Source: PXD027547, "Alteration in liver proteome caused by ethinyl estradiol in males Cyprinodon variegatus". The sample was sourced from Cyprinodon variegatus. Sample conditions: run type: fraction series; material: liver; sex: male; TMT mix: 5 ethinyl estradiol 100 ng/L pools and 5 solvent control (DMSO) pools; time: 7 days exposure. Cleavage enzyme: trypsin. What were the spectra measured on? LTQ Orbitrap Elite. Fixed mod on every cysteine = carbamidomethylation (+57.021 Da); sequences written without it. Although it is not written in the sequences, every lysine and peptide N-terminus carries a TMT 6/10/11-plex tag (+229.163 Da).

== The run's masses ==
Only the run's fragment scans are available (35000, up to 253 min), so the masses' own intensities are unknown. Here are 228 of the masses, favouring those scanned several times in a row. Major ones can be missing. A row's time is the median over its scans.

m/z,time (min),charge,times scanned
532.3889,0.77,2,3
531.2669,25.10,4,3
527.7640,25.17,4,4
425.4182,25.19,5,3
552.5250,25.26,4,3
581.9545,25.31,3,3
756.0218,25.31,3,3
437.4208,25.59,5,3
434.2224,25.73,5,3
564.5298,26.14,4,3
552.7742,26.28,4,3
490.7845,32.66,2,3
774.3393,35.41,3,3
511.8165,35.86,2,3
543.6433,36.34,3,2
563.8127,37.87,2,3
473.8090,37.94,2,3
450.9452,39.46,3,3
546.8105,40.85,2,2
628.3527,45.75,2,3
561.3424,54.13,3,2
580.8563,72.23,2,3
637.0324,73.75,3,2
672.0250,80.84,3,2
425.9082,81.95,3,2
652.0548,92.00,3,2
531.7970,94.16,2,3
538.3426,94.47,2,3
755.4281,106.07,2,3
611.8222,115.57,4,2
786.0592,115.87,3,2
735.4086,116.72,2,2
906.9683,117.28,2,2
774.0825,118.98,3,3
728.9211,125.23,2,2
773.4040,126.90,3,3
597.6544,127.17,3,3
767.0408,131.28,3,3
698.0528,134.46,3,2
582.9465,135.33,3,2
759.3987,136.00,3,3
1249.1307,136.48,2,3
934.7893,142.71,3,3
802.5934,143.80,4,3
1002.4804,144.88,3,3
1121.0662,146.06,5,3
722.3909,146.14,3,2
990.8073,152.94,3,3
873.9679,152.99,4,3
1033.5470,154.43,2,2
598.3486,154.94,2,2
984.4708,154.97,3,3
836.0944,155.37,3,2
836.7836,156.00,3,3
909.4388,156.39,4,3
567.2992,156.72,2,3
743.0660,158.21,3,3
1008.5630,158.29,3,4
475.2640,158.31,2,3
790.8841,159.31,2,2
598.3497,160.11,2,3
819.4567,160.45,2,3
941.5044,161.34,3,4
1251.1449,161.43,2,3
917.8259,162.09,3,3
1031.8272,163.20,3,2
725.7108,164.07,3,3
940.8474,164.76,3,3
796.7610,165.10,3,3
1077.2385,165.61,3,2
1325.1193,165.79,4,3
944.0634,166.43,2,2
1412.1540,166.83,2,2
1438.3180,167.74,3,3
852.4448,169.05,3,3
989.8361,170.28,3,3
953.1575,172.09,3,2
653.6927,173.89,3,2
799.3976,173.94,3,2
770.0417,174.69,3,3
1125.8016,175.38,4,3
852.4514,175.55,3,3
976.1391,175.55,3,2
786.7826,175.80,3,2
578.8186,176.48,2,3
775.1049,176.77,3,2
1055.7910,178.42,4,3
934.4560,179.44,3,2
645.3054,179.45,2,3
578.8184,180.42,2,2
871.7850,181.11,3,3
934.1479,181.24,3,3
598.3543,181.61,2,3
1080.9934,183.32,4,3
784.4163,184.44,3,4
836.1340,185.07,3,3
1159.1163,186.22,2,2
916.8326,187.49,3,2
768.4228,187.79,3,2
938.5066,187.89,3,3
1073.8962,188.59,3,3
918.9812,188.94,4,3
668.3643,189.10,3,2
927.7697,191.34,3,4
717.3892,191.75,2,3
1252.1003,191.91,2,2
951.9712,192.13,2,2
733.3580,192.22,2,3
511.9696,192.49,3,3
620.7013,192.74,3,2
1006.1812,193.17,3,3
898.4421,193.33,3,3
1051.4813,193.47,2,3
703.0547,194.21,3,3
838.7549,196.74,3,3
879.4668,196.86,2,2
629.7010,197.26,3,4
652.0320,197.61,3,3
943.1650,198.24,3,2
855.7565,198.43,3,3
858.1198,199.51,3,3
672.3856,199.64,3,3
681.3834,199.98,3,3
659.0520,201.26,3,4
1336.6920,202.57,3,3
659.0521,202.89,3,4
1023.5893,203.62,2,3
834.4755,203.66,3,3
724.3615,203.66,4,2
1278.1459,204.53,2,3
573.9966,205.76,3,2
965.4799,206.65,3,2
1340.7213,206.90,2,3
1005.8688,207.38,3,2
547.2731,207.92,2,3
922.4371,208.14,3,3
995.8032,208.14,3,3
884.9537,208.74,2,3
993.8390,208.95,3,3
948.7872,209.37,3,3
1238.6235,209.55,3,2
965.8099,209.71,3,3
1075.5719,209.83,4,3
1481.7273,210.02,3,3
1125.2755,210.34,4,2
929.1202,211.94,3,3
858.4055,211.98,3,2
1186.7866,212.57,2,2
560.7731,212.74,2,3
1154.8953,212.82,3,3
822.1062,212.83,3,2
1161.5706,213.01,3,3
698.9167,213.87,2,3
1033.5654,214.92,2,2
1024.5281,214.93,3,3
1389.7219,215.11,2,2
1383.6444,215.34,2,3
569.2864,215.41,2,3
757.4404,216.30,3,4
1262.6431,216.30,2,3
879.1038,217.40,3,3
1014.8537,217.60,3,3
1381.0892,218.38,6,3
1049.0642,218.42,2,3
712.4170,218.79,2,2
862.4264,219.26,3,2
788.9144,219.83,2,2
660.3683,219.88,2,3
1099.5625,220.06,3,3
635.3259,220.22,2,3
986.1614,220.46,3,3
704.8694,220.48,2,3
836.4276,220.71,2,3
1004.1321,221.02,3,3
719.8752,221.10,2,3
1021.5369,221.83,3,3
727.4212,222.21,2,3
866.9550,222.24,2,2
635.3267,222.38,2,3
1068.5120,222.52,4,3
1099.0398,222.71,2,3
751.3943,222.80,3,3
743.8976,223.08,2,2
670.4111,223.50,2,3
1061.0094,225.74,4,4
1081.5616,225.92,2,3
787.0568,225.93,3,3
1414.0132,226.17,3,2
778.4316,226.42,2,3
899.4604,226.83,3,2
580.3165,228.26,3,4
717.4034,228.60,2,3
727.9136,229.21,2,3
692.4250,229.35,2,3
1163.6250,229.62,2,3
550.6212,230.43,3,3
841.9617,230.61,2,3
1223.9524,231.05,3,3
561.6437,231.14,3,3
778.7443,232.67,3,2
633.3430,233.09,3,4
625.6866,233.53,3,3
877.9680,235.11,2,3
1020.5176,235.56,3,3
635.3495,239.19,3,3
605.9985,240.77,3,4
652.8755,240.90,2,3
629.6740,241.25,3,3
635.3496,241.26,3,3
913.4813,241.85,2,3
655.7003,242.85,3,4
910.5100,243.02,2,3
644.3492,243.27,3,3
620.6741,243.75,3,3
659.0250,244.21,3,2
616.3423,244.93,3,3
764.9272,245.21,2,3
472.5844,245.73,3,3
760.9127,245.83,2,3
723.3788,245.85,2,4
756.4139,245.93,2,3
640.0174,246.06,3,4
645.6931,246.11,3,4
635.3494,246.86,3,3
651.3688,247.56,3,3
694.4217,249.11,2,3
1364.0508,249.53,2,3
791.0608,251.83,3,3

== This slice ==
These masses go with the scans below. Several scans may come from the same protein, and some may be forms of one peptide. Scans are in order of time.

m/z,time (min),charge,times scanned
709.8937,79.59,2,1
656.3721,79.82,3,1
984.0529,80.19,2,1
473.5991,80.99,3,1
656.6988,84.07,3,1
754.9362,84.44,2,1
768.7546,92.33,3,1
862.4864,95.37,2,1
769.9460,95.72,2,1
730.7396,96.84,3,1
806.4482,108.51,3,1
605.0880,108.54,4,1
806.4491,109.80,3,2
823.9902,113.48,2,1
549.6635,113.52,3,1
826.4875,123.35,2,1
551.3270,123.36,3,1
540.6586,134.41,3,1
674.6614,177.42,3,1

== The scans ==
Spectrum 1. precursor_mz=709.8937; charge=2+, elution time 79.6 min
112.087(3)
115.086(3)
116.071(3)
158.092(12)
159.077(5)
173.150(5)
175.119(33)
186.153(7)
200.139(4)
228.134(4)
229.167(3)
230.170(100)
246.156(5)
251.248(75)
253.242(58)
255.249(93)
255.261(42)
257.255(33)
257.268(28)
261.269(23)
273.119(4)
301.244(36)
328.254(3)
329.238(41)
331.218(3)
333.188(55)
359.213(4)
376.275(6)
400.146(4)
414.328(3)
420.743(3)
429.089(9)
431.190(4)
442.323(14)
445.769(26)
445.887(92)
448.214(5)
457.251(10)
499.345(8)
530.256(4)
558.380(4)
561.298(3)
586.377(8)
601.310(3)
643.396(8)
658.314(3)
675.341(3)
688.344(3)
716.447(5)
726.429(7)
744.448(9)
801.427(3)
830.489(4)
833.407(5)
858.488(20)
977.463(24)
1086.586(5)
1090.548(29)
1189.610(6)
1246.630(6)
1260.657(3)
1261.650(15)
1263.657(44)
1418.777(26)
Putative peptide: VIGSGTNLDSAR [0.99]
Annotated peaks: R-NH3 immonium 112.087, y1-NH3 158.092, y1 175.119, tag ion 230.170, y2 246.156, internal-GTN 273.119, a1 301.244, b1 329.238, y3 333.188, a2 414.328, y4-NH3 431.190, b2 442.323, y4 448.214, b3 499.345, a4 558.380, y5 561.298, b4 586.377, b5 643.396, y6-NH3 658.314, y6 675.341, a6 716.447, b6-H2O 726.429, b6 744.448, a7 830.489, y8 833.407, b7 858.488, y10 977.463, y11 1090.548, prec 1418.777

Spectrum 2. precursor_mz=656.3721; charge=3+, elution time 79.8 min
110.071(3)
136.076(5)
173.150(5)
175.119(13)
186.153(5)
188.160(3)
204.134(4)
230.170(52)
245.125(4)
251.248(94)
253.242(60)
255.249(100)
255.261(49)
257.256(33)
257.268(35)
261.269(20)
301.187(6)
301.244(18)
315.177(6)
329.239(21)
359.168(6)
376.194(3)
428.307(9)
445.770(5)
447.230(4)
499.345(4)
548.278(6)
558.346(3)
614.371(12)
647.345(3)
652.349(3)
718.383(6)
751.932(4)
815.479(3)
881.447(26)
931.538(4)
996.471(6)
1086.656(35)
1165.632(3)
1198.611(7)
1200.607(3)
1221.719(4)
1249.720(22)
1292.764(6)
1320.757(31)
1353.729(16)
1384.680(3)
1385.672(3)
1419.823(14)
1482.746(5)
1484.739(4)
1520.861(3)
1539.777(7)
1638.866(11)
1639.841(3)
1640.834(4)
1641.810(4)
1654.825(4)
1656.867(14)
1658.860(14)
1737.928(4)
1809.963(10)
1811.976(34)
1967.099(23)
Putative peptide: VVADKDYAVTANSR [0.99]
Annotated peaks: Y immonium 136.076, y1 175.119, tag ion 230.170, y2-NH3 245.125, a1 301.244, b1 329.239, y3-NH3 359.168, y3 376.194, b2 428.307, y4 447.230, b3 499.345, y5 548.278, b4 614.371, y6 647.345, y7 718.383, b10-H2O(2+) 751.932, y8 881.447, y9 996.471, b6 1086.656, a7 1221.719, b7 1249.720, a8 1292.764, b8 1320.757, y10 1353.729, b9 1419.823, b10 1520.861, y13 1638.866, prec 1967.099

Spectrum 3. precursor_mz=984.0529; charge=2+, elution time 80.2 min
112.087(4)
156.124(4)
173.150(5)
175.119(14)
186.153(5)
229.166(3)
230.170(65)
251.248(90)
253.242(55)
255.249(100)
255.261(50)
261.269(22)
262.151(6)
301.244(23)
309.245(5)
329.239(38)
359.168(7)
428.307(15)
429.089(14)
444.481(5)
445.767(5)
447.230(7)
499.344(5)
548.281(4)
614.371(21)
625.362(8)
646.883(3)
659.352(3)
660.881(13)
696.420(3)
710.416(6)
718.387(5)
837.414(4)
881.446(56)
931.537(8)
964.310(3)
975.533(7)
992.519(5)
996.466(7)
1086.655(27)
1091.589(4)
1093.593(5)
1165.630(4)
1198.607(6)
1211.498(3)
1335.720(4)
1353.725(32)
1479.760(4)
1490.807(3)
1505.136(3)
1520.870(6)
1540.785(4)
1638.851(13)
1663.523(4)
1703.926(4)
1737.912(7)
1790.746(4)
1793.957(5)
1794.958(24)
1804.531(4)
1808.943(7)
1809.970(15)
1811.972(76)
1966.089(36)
Same neutral mass as scan 2, at another charge and at about the same time. Shared peaks include scan 2's y1, y4, y5, y7, y8, y9, y10 and y13.
Putative peptide: VVADKDYAVTANSR [0.99]
Annotated peaks: R-NH3 immonium 112.087, y1 175.119, tag ion 230.170, y2 262.151, a1 301.244, b1 329.239, y3-NH3 359.168, b2 428.307, y4 447.230, b3 499.344, y5 548.281, b4 614.371, b7(2+) 625.362, internal-ADKD 659.352, b8(2+) 660.881, b9(2+) 710.416, y7 718.387, y8 881.446, prec-NH3(2+) 975.533, y9 996.466, b6 1086.655, y10-H2O 1335.720, y10 1353.725, b10 1520.870, y13 1638.851

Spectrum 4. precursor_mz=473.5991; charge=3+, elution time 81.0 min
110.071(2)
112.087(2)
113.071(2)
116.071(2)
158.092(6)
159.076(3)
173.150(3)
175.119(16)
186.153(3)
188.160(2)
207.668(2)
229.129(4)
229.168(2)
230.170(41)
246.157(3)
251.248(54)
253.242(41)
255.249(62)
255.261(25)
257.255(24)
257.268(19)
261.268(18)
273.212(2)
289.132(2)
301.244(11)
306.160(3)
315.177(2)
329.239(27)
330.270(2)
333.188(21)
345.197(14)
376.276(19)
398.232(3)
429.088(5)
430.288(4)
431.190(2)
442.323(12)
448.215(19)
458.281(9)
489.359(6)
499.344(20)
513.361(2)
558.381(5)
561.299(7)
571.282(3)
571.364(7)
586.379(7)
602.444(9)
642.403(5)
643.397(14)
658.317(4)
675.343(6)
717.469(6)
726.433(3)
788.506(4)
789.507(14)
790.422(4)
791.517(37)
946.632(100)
The same neutral mass as scan 1, in a different charge state. Shared peaks include scan 1's b4, b5, y1, y2, y3, y4, y5 and y6.
Putative peptide: VIGSGTNLDSAR [0.99]
Annotated peaks: R-NH3 immonium 112.087, y1-NH3 158.092, y1 175.119, y2-NH3 229.129, tag ion 230.170, y2 246.157, a1 301.244, y3-H2O 315.177, b1 329.239, y3 333.188, y4-NH3 431.190, b2 442.323, y4 448.215, b3 499.344, a4 558.381, y5 561.299, b4 586.379, b5 643.397, y6-NH3 658.317, y6 675.343, b6-H2O 726.433

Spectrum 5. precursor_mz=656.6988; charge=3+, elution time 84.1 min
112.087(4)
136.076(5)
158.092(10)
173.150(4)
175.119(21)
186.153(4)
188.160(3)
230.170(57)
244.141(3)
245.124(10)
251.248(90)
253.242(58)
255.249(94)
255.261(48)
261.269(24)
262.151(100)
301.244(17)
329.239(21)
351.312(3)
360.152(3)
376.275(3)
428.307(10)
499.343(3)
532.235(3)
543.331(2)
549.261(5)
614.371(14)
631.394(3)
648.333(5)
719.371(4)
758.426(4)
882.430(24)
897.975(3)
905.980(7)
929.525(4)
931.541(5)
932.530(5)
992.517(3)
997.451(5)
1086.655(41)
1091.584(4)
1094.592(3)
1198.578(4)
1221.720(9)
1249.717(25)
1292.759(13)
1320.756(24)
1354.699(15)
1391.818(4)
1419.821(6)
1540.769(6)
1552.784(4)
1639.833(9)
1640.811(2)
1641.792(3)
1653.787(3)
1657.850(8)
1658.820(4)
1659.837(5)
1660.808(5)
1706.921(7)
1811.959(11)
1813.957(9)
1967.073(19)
Compared with scan 2, the neutral mass is about 0.98 Da heavier. Recurring here: that scan's b2, b3, b4, b6, b7, b8, b9 and y1. Shifted by that mass: scan 2's y5 to 549.261, y6 to 648.333, y7 to 719.371, y8 to 882.430, y9 to 997.451.
Putative peptide: VVADKDYAVTAN[Deamidated]SR [0.99]
Annotated peaks: R-NH3 immonium 112.087, Y immonium 136.076, y1-NH3 158.092, y1 175.119, tag ion 230.170, y2-H2O 244.141, y2-NH3 245.124, y2 262.151, a1 301.244, b1 329.239, y3-NH3 360.152, b2 428.307, b3 499.343, y5-NH3 532.235, y5 549.261, b4 614.371, y6 648.333, y7 719.371, y8 882.430, y9 997.451, b6 1086.655, a7 1221.720, b7 1249.717, a8 1292.759, b8 1320.756, b9 1419.821, y12 1540.769, y13 1639.833, b12 1706.921

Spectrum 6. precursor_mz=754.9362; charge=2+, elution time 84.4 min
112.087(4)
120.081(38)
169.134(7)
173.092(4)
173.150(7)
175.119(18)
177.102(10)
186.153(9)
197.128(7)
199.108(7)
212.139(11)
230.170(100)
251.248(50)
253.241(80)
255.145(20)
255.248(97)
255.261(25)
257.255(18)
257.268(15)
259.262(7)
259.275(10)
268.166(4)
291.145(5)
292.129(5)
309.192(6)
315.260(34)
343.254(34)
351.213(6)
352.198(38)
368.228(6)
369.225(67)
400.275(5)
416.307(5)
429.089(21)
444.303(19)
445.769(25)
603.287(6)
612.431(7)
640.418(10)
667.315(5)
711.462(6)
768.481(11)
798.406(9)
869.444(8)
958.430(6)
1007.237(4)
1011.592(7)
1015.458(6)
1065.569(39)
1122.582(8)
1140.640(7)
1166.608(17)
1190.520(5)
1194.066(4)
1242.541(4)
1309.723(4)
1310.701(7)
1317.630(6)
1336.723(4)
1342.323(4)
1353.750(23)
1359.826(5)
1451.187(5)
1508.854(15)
Putative peptide: ITPVAGATAEPPR [0.99]
Annotated peaks: R-NH3 immonium 112.087, y1 175.119, tag ion 230.170, y2-NH3 255.145, internal-PVA 268.166, a1 315.260, b1 343.254, y3-H2O 351.213, y3-NH3 352.198, y3 369.225, a2 416.307, b2 444.303, a4 612.431, b4 640.418, b5 711.462, b6 768.481, y8 798.406, y9 869.444, b9 1011.592, y11 1065.569, b10 1140.640, y12 1166.608, prec 1508.854

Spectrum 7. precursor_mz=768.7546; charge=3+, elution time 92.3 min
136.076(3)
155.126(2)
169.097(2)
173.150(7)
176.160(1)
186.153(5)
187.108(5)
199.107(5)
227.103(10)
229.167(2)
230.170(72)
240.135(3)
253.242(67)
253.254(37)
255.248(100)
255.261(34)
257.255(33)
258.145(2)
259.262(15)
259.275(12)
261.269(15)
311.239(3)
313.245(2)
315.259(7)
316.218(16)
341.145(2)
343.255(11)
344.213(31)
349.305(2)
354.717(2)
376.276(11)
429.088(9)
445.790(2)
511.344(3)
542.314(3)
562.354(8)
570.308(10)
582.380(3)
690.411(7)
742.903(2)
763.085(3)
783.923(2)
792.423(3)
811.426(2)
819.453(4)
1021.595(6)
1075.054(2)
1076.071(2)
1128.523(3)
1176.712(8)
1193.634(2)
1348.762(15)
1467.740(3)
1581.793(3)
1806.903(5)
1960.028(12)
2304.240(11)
Putative peptide: NPEIGTDGDKEQWK [0.99]
Annotated peaks: tag ion 230.170, a1 316.218, b1 344.213, y1 376.276, a3 542.314, y2 562.354, b3 570.308, y3 690.411, prec-NH3(3+) 763.085, y10(2+) 811.426, y4 819.453, b9 1128.523, y5 1176.712, y7 1348.762, prec 2304.240

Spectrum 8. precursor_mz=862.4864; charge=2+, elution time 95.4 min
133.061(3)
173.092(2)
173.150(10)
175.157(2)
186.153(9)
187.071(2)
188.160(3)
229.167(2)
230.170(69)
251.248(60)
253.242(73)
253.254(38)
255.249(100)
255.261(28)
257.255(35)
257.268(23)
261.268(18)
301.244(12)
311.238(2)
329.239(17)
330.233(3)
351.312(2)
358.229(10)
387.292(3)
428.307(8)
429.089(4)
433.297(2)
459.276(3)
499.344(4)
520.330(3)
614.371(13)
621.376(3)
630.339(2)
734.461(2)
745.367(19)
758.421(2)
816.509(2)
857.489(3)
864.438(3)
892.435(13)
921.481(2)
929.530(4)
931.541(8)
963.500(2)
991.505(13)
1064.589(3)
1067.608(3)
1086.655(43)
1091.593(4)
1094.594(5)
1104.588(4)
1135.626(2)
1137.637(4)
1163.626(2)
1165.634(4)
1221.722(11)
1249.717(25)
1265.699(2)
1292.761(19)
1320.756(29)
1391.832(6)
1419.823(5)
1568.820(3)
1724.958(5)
Compared with scan 3, this peptide measures about 243.13 Da lighter. Shared peaks include that scan's b1, b2, b3, b4 and b6.
Putative peptide: VVADKDYAVTAN [0.99]
Annotated peaks: y1 133.061, y2-NH3 187.071, tag ion 230.170, a1 301.244, b1 329.239, b2 428.307, b3 499.344, b4 614.371, b6 1086.655, a7 1221.722, b7 1249.717, a8 1292.761, b8 1320.756, a9 1391.832, b9 1419.823

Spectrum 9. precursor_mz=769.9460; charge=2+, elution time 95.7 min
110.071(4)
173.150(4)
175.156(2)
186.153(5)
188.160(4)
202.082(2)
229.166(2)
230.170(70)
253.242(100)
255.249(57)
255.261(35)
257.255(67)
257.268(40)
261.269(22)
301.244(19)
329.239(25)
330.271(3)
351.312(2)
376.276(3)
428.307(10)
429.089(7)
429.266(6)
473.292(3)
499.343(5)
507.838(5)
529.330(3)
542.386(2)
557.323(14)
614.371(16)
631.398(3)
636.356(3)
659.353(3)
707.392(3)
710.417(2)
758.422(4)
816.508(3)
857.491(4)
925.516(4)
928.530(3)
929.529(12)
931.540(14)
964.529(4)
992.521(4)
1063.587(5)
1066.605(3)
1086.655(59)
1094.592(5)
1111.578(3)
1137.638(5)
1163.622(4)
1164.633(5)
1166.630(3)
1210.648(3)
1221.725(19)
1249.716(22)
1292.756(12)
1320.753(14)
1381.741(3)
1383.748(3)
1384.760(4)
Against scan 8, the neutral mass is about 185.08 Da lighter. Shared peaks include that scan's b1, b2, b3, b4, b6, b7 and b8.
Putative peptide: VVADKDYAVT [0.99]
Annotated peaks: tag ion 230.170, a1 301.244, b1 329.239, b2 428.307, b3 499.343, b4 614.371, internal-KDY 636.356, internal-ADKD 659.353, internal-KDYA 707.392, b9(2+) 710.417, y6 925.516, b6 1086.655, y8 1111.578, y9 1210.648, a7 1221.725, b7 1249.716, a8 1292.756, b8 1320.753

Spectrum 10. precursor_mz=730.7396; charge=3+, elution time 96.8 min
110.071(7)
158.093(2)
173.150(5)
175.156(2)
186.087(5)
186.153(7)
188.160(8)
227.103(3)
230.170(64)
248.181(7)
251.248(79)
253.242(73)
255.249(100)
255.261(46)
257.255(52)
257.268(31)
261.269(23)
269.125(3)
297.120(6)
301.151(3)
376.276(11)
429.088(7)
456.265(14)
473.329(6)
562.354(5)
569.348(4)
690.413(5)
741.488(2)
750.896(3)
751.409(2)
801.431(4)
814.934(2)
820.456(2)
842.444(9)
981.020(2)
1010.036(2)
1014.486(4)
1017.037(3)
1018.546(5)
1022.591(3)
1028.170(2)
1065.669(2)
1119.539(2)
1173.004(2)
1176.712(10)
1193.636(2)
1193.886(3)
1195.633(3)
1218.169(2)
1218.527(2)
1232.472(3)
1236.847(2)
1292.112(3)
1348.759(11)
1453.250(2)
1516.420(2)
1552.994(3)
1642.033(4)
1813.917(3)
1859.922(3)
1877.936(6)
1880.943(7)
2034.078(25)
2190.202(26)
Relative to scan 7, this peptide measures about 114.05 Da lighter. The peaks in common include scan 7's y1, y2, y3, y5 and y7. Shifted by that mass: that scan's b3 to 456.265 (b2 here), b9 to 1014.486 (b8 here).
Putative peptide: PEIGTDGDKEQWK [0.90]
Annotated peaks: tag ion 230.170, y1 376.276, b2 456.265, y2 562.354, b3 569.348, y3 690.413, b10(2+) 750.896, b11(2+) 814.934, b6 842.444, b8 1014.486, y5 1176.712, y7 1348.759, prec 2190.202

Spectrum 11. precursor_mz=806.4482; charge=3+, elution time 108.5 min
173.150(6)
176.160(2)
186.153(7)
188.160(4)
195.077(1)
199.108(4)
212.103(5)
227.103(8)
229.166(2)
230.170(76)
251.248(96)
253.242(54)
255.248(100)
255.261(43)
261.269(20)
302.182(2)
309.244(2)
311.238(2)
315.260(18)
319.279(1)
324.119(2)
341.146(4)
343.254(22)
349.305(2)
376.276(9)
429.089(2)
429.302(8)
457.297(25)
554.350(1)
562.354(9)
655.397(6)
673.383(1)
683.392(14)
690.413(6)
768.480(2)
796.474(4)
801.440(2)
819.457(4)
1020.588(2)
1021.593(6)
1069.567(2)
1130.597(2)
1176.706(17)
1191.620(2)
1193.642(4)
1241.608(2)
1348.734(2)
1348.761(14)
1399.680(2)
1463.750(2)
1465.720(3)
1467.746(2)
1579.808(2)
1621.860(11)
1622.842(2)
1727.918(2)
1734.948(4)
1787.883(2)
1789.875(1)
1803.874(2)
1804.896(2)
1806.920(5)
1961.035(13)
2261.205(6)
Relative to scan 7, this peptide measures about 113.08 Da heavier. Shared peaks include scan 7's y1, y2, y3, y4, y5 and y7. Moved by the same mass: that scan's b1 to 457.297 (b2 here), b3 to 683.392 (b4 here).
Putative peptide: LNPEIGTDGDKEQWK [0.99]
Annotated peaks: tag ion 230.170, a1 315.260, internal-NPE 341.146, b1 343.254, y1 376.276, a2 429.302, b2 457.297, b3 554.350, y2 562.354, a4 655.397, y3-NH3 673.383, b4 683.392, y3 690.413, a5 768.480, b5 796.474, y4-H2O 801.440, y4 819.457, b8 1069.567, y5 1176.706, y7 1348.761, y10 1621.860, b12 1727.918, y11 1734.948, y13 1961.035

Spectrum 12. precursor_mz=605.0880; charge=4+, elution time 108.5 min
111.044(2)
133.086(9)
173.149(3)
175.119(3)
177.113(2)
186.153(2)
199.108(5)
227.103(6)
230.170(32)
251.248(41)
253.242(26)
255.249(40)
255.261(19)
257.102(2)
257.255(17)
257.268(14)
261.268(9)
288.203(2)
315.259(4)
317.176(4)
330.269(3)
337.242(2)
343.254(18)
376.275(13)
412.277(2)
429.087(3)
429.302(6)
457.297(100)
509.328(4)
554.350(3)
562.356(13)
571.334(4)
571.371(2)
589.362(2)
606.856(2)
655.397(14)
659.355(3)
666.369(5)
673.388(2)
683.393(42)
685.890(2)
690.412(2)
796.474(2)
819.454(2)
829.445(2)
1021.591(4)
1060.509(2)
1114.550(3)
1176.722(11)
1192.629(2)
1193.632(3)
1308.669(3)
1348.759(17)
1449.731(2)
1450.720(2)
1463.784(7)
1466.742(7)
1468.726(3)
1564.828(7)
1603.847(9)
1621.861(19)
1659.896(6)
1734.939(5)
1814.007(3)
The same neutral mass as scan 11, in a different charge state and at about the same time. The peaks in common include scan 11's y1, y2, y3, y4, y5, y7, y10 and y11.
Putative peptide: LNPEIGTDGDKEQWK [0.99]
Annotated peaks: internal-PE-CO 199.108, internal-PE 227.103, tag ion 230.170, a1 315.259, b1 343.254, y1 376.275, a2 429.302, b2 457.297, b3 554.350, y2 562.356, a4 655.397, internal-GDKE 659.355, b4-NH3 666.369, y3-NH3 673.388, b4 683.393, y3 690.412, b5 796.474, y4 819.454, y5 1176.722, y7 1348.759, y8 1463.784, y9 1564.828, y10-H2O 1603.847, y10 1621.861, y11 1734.939

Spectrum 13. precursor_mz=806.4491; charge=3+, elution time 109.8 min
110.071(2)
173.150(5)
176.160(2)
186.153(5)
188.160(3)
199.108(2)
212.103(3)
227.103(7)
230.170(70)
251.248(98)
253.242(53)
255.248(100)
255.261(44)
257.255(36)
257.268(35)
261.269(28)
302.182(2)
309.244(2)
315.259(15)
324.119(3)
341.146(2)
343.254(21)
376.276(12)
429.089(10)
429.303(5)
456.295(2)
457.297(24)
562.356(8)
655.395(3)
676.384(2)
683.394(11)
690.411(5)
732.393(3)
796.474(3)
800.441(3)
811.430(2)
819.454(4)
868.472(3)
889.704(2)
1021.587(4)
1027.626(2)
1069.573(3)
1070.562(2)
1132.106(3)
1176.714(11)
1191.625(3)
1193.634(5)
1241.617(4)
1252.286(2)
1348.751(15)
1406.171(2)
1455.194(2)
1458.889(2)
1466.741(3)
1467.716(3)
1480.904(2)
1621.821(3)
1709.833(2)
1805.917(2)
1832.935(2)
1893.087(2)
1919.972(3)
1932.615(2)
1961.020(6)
Same neutral mass as scan 12, at another charge. The peaks in common include that scan's b4, b5, y1, y2, y3, y4, y5 and y7.
Putative peptide: LNPEIGTDGDKEQWK [0.99]
Annotated peaks: tag ion 230.170, a1 315.259, internal-NPE 341.146, b1 343.254, y1 376.276, a2 429.303, b2 457.297, y2 562.356, a4 655.395, b4 683.394, y3 690.411, y8(2+) 732.393, b5 796.474, prec-H2O(3+) 800.441, y10(2+) 811.430, y4 819.454, b8 1069.573, y5 1176.714, b10 1241.617, y7 1348.751, y13 1961.020

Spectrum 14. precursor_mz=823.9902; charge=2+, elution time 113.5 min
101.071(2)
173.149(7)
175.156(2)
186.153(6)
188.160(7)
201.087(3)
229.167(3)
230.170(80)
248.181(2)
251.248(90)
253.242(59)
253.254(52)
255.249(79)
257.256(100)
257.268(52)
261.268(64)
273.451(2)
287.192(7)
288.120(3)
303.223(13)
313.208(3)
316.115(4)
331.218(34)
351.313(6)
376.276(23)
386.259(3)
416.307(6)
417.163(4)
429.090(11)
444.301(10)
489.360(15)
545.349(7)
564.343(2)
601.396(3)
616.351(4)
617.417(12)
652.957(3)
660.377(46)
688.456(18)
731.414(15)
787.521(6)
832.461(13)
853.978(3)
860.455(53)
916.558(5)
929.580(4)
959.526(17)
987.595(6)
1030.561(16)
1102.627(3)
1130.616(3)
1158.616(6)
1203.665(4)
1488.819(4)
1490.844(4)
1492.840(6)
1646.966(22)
Putative peptide: TLTDAEVAQLK [0.99]
Annotated peaks: Q immonium 101.071, tag ion 230.170, internal-TDA 288.120, a1 303.223, internal-DAE 316.115, b1 331.218, y1 376.276, a2 416.307, internal-TDAE 417.163, b2 444.301, y2 489.360, b3 545.349, y3 617.417, b4 660.377, y4 688.456, b5 731.414, y5 787.521, a6 832.461, b6 860.455, y6 916.558, b7 959.526, y7 987.595, b8 1030.561, y8 1102.627, a9 1130.616, b9 1158.616, y9 1203.665, prec 1646.966

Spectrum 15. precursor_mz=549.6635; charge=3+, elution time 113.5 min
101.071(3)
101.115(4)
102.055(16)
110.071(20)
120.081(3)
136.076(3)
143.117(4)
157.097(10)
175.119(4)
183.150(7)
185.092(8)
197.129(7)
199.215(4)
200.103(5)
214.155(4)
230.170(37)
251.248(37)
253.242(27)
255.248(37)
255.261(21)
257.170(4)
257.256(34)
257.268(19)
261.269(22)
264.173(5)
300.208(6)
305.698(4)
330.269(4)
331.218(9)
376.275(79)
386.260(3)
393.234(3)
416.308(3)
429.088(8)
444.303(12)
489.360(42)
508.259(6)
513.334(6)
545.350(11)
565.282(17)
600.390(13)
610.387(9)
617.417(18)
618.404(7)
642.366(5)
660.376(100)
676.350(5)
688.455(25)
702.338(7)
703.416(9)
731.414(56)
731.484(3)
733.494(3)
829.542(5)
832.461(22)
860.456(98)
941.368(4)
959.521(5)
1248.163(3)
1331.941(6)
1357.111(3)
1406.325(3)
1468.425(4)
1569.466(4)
Same neutral mass as scan 14, in a different charge state and at about the same time. Recurring here: scan 14's b4, b5, b6, b7, y1, y2, y3 and y4.
Putative peptide: TLTDAEVAQLK [0.99]
Annotated peaks: Q immonium 101.071, E immonium 102.055, internal-AQ 200.103, tag ion 230.170, b1 331.218, y1 376.275, a2 416.308, b2 444.303, y2 489.360, b3 545.350, y3-NH3 600.390, y3 617.417, b4-H2O 642.366, b4 660.376, y4 688.455, a5 703.416, b5 731.414, a6 832.461, b6 860.456, b7 959.521

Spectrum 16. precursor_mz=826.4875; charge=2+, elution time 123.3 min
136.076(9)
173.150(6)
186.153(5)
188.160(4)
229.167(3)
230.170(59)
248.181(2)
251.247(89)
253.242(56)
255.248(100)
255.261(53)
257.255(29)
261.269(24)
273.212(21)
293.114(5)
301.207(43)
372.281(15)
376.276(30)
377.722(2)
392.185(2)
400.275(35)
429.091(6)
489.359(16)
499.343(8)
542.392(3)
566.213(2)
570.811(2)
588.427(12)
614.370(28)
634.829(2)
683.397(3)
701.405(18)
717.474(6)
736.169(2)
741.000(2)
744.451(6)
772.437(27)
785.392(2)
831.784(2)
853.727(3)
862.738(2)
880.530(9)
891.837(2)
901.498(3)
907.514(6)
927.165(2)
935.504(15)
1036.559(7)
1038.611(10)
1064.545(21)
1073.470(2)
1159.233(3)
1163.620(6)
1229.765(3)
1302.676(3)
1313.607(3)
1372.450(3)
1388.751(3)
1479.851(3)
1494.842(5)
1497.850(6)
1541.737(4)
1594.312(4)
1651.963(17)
Putative peptide: AVVDSAYEVIK [0.99]
Annotated peaks: Y immonium 136.076, tag ion 230.170, a1 273.212, b1 301.207, a2 372.281, y1 376.276, b2 400.275, y2 489.359, b3 499.343, y3 588.427, b4 614.370, b5-H2O 683.397, b5 701.405, y4 717.474, b6 772.437, y5 880.530, a7 907.514, b7 935.504, y7 1038.611, b8 1064.545, b9 1163.620, prec 1651.963

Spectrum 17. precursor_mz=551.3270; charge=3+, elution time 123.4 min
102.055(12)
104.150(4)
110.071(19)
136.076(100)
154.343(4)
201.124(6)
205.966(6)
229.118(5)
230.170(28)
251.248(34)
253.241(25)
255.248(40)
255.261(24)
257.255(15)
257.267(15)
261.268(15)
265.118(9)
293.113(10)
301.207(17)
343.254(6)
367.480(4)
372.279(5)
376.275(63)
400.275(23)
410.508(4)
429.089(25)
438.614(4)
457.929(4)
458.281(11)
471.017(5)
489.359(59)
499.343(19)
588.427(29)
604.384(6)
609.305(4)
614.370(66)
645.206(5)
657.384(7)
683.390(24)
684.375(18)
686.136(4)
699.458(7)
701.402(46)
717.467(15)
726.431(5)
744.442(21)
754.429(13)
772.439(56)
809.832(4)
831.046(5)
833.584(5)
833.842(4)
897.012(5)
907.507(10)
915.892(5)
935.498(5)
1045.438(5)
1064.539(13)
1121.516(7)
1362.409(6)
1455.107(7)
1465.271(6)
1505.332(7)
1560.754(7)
The same neutral mass as scan 16, in a different charge state and at about the same time. Shared peaks include that scan's b5, b6, b7, b8, y1, y2, y3 and y4.
Putative peptide: AVVDSAYEVIK [0.99]
Annotated peaks: E immonium 102.055, Y immonium 136.076, internal-EV-CO 201.124, internal-EV 229.118, tag ion 230.170, internal-YE-CO 265.118, internal-YE 293.113, b1 301.207, a2 372.279, y1 376.275, b2 400.275, y2 489.359, b3 499.343, y3 588.427, b4 614.370, b5-H2O 683.390, y4-H2O 699.458, b5 701.402, y4 717.467, a6 744.442, b6-H2O 754.429, b6 772.439, a7 907.507, b7 935.498, b8 1064.539

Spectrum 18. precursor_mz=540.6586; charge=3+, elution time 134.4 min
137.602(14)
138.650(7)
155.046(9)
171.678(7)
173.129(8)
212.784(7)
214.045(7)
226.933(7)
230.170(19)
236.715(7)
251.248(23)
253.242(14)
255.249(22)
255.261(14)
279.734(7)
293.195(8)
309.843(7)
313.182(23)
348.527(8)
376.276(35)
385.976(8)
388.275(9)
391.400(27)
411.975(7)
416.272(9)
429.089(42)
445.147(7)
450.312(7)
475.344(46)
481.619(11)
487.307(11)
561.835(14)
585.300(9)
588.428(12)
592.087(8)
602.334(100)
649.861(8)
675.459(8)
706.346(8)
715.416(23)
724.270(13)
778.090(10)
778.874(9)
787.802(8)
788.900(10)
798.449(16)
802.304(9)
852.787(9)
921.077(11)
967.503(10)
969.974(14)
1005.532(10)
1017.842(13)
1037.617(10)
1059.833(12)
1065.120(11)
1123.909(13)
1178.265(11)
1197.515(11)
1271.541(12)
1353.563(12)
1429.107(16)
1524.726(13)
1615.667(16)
Putative peptide: SVADLTESIVK [0.99]
Annotated peaks: tag ion 230.170, y1 376.276, a2 388.275, b2 416.272, y2 475.344, b3 487.307, y3 588.428, b4 602.334, y4 675.459, b5 715.416, b6-H2O 798.449

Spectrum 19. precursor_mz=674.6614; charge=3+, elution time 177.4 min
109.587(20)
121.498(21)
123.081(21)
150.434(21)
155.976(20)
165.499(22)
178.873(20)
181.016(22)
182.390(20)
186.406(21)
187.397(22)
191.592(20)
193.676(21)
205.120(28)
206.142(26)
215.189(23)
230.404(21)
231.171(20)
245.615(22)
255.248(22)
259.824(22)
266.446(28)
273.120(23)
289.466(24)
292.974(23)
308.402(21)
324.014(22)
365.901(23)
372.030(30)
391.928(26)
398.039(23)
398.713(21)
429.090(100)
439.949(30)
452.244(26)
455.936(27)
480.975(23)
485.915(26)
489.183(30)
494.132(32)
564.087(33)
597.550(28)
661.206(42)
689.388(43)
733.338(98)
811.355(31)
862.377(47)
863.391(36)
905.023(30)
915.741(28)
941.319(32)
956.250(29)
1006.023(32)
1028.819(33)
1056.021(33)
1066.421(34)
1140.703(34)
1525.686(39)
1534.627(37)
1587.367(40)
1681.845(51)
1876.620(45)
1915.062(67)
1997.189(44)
Putative peptide: DLCDELALVDVMEDR [0.35]
Annotated peaks: y2-NH3 273.120, b4 733.338, b5 862.377, y7 863.391

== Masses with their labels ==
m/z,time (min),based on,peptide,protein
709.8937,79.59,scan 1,VIGSGTNLDSAR,L-lactate dehydrogenase (A0A3Q2GQM8)
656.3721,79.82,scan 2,VVADKDYAVTANSR,L-lactate dehydrogenase (A0A3Q2GQM8)
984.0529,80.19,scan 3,VVADKDYAVTANSR,L-lactate dehydrogenase (A0A3Q2GQM8)
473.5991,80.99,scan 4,VIGSGTNLDSAR,L-lactate dehydrogenase (A0A3Q2GQM8)
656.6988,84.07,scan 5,VVADKDYAVTAN[Deamidated]SR,L-lactate dehydrogenase (A0A3Q2GQM8)
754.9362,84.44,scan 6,ITPVAGATAEPPR,L-lactate dehydrogenase (A0A3Q2GQM8)
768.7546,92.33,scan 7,NPEIGTDGDKEQWK,L-lactate dehydrogenase (A0A3Q2GQM8)
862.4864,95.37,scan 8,VVADKDYAVTAN,L-lactate dehydrogenase (A0A3Q2GQM8)
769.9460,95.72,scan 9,VVADKDYAVT,L-lactate dehydrogenase (A0A3Q2GQM8)
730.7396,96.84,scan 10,PEIGTDGDKEQWK,L-lactate dehydrogenase (A0A3Q2GQM8)
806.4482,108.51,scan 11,LNPEIGTDGDKEQWK,L-lactate dehydrogenase (A0A3Q2GQM8)
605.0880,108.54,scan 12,LNPEIGTDGDKEQWK,L-lactate dehydrogenase (A0A3Q2GQM8)
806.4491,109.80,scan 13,LNPEIGTDGDKEQWK,L-lactate dehydrogenase (A0A3Q2GQM8)
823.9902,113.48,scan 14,TLTDAEVAQLK,L-lactate dehydrogenase (A0A3Q2GQM8)
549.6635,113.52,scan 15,TLTDAEVAQLK,L-lactate dehydrogenase (A0A3Q2GQM8)
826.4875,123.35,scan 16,AVVDSAYEVIK,L-lactate dehydrogenase (A0A3Q2GQM8)
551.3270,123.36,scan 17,AVVDSAYEVIK,L-lactate dehydrogenase (A0A3Q2GQM8)
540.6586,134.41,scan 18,SVADLTESIVK,L-lactate dehydrogenase (A0A3Q2GQM8)
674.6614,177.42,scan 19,DLCDELALVDVMEDR (only a guess),"L-lactate dehydrogenase (A0A3Q2GQM8), if the peptide is right"

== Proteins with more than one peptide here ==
- Scans 1, 2, 3, 4, 5, 6, 7, 8, 9, 10, 11, 12, 13, 14, 15, 16, 17 and 18: 11 peptides of L-lactate dehydrogenase (A0A3Q2GQM8). These scans cover residues 9-21, 78-91, 159-170, 215-229, 234-244, 256-266 and 308-318 of its 334 residues. Scan 19 may belong here too.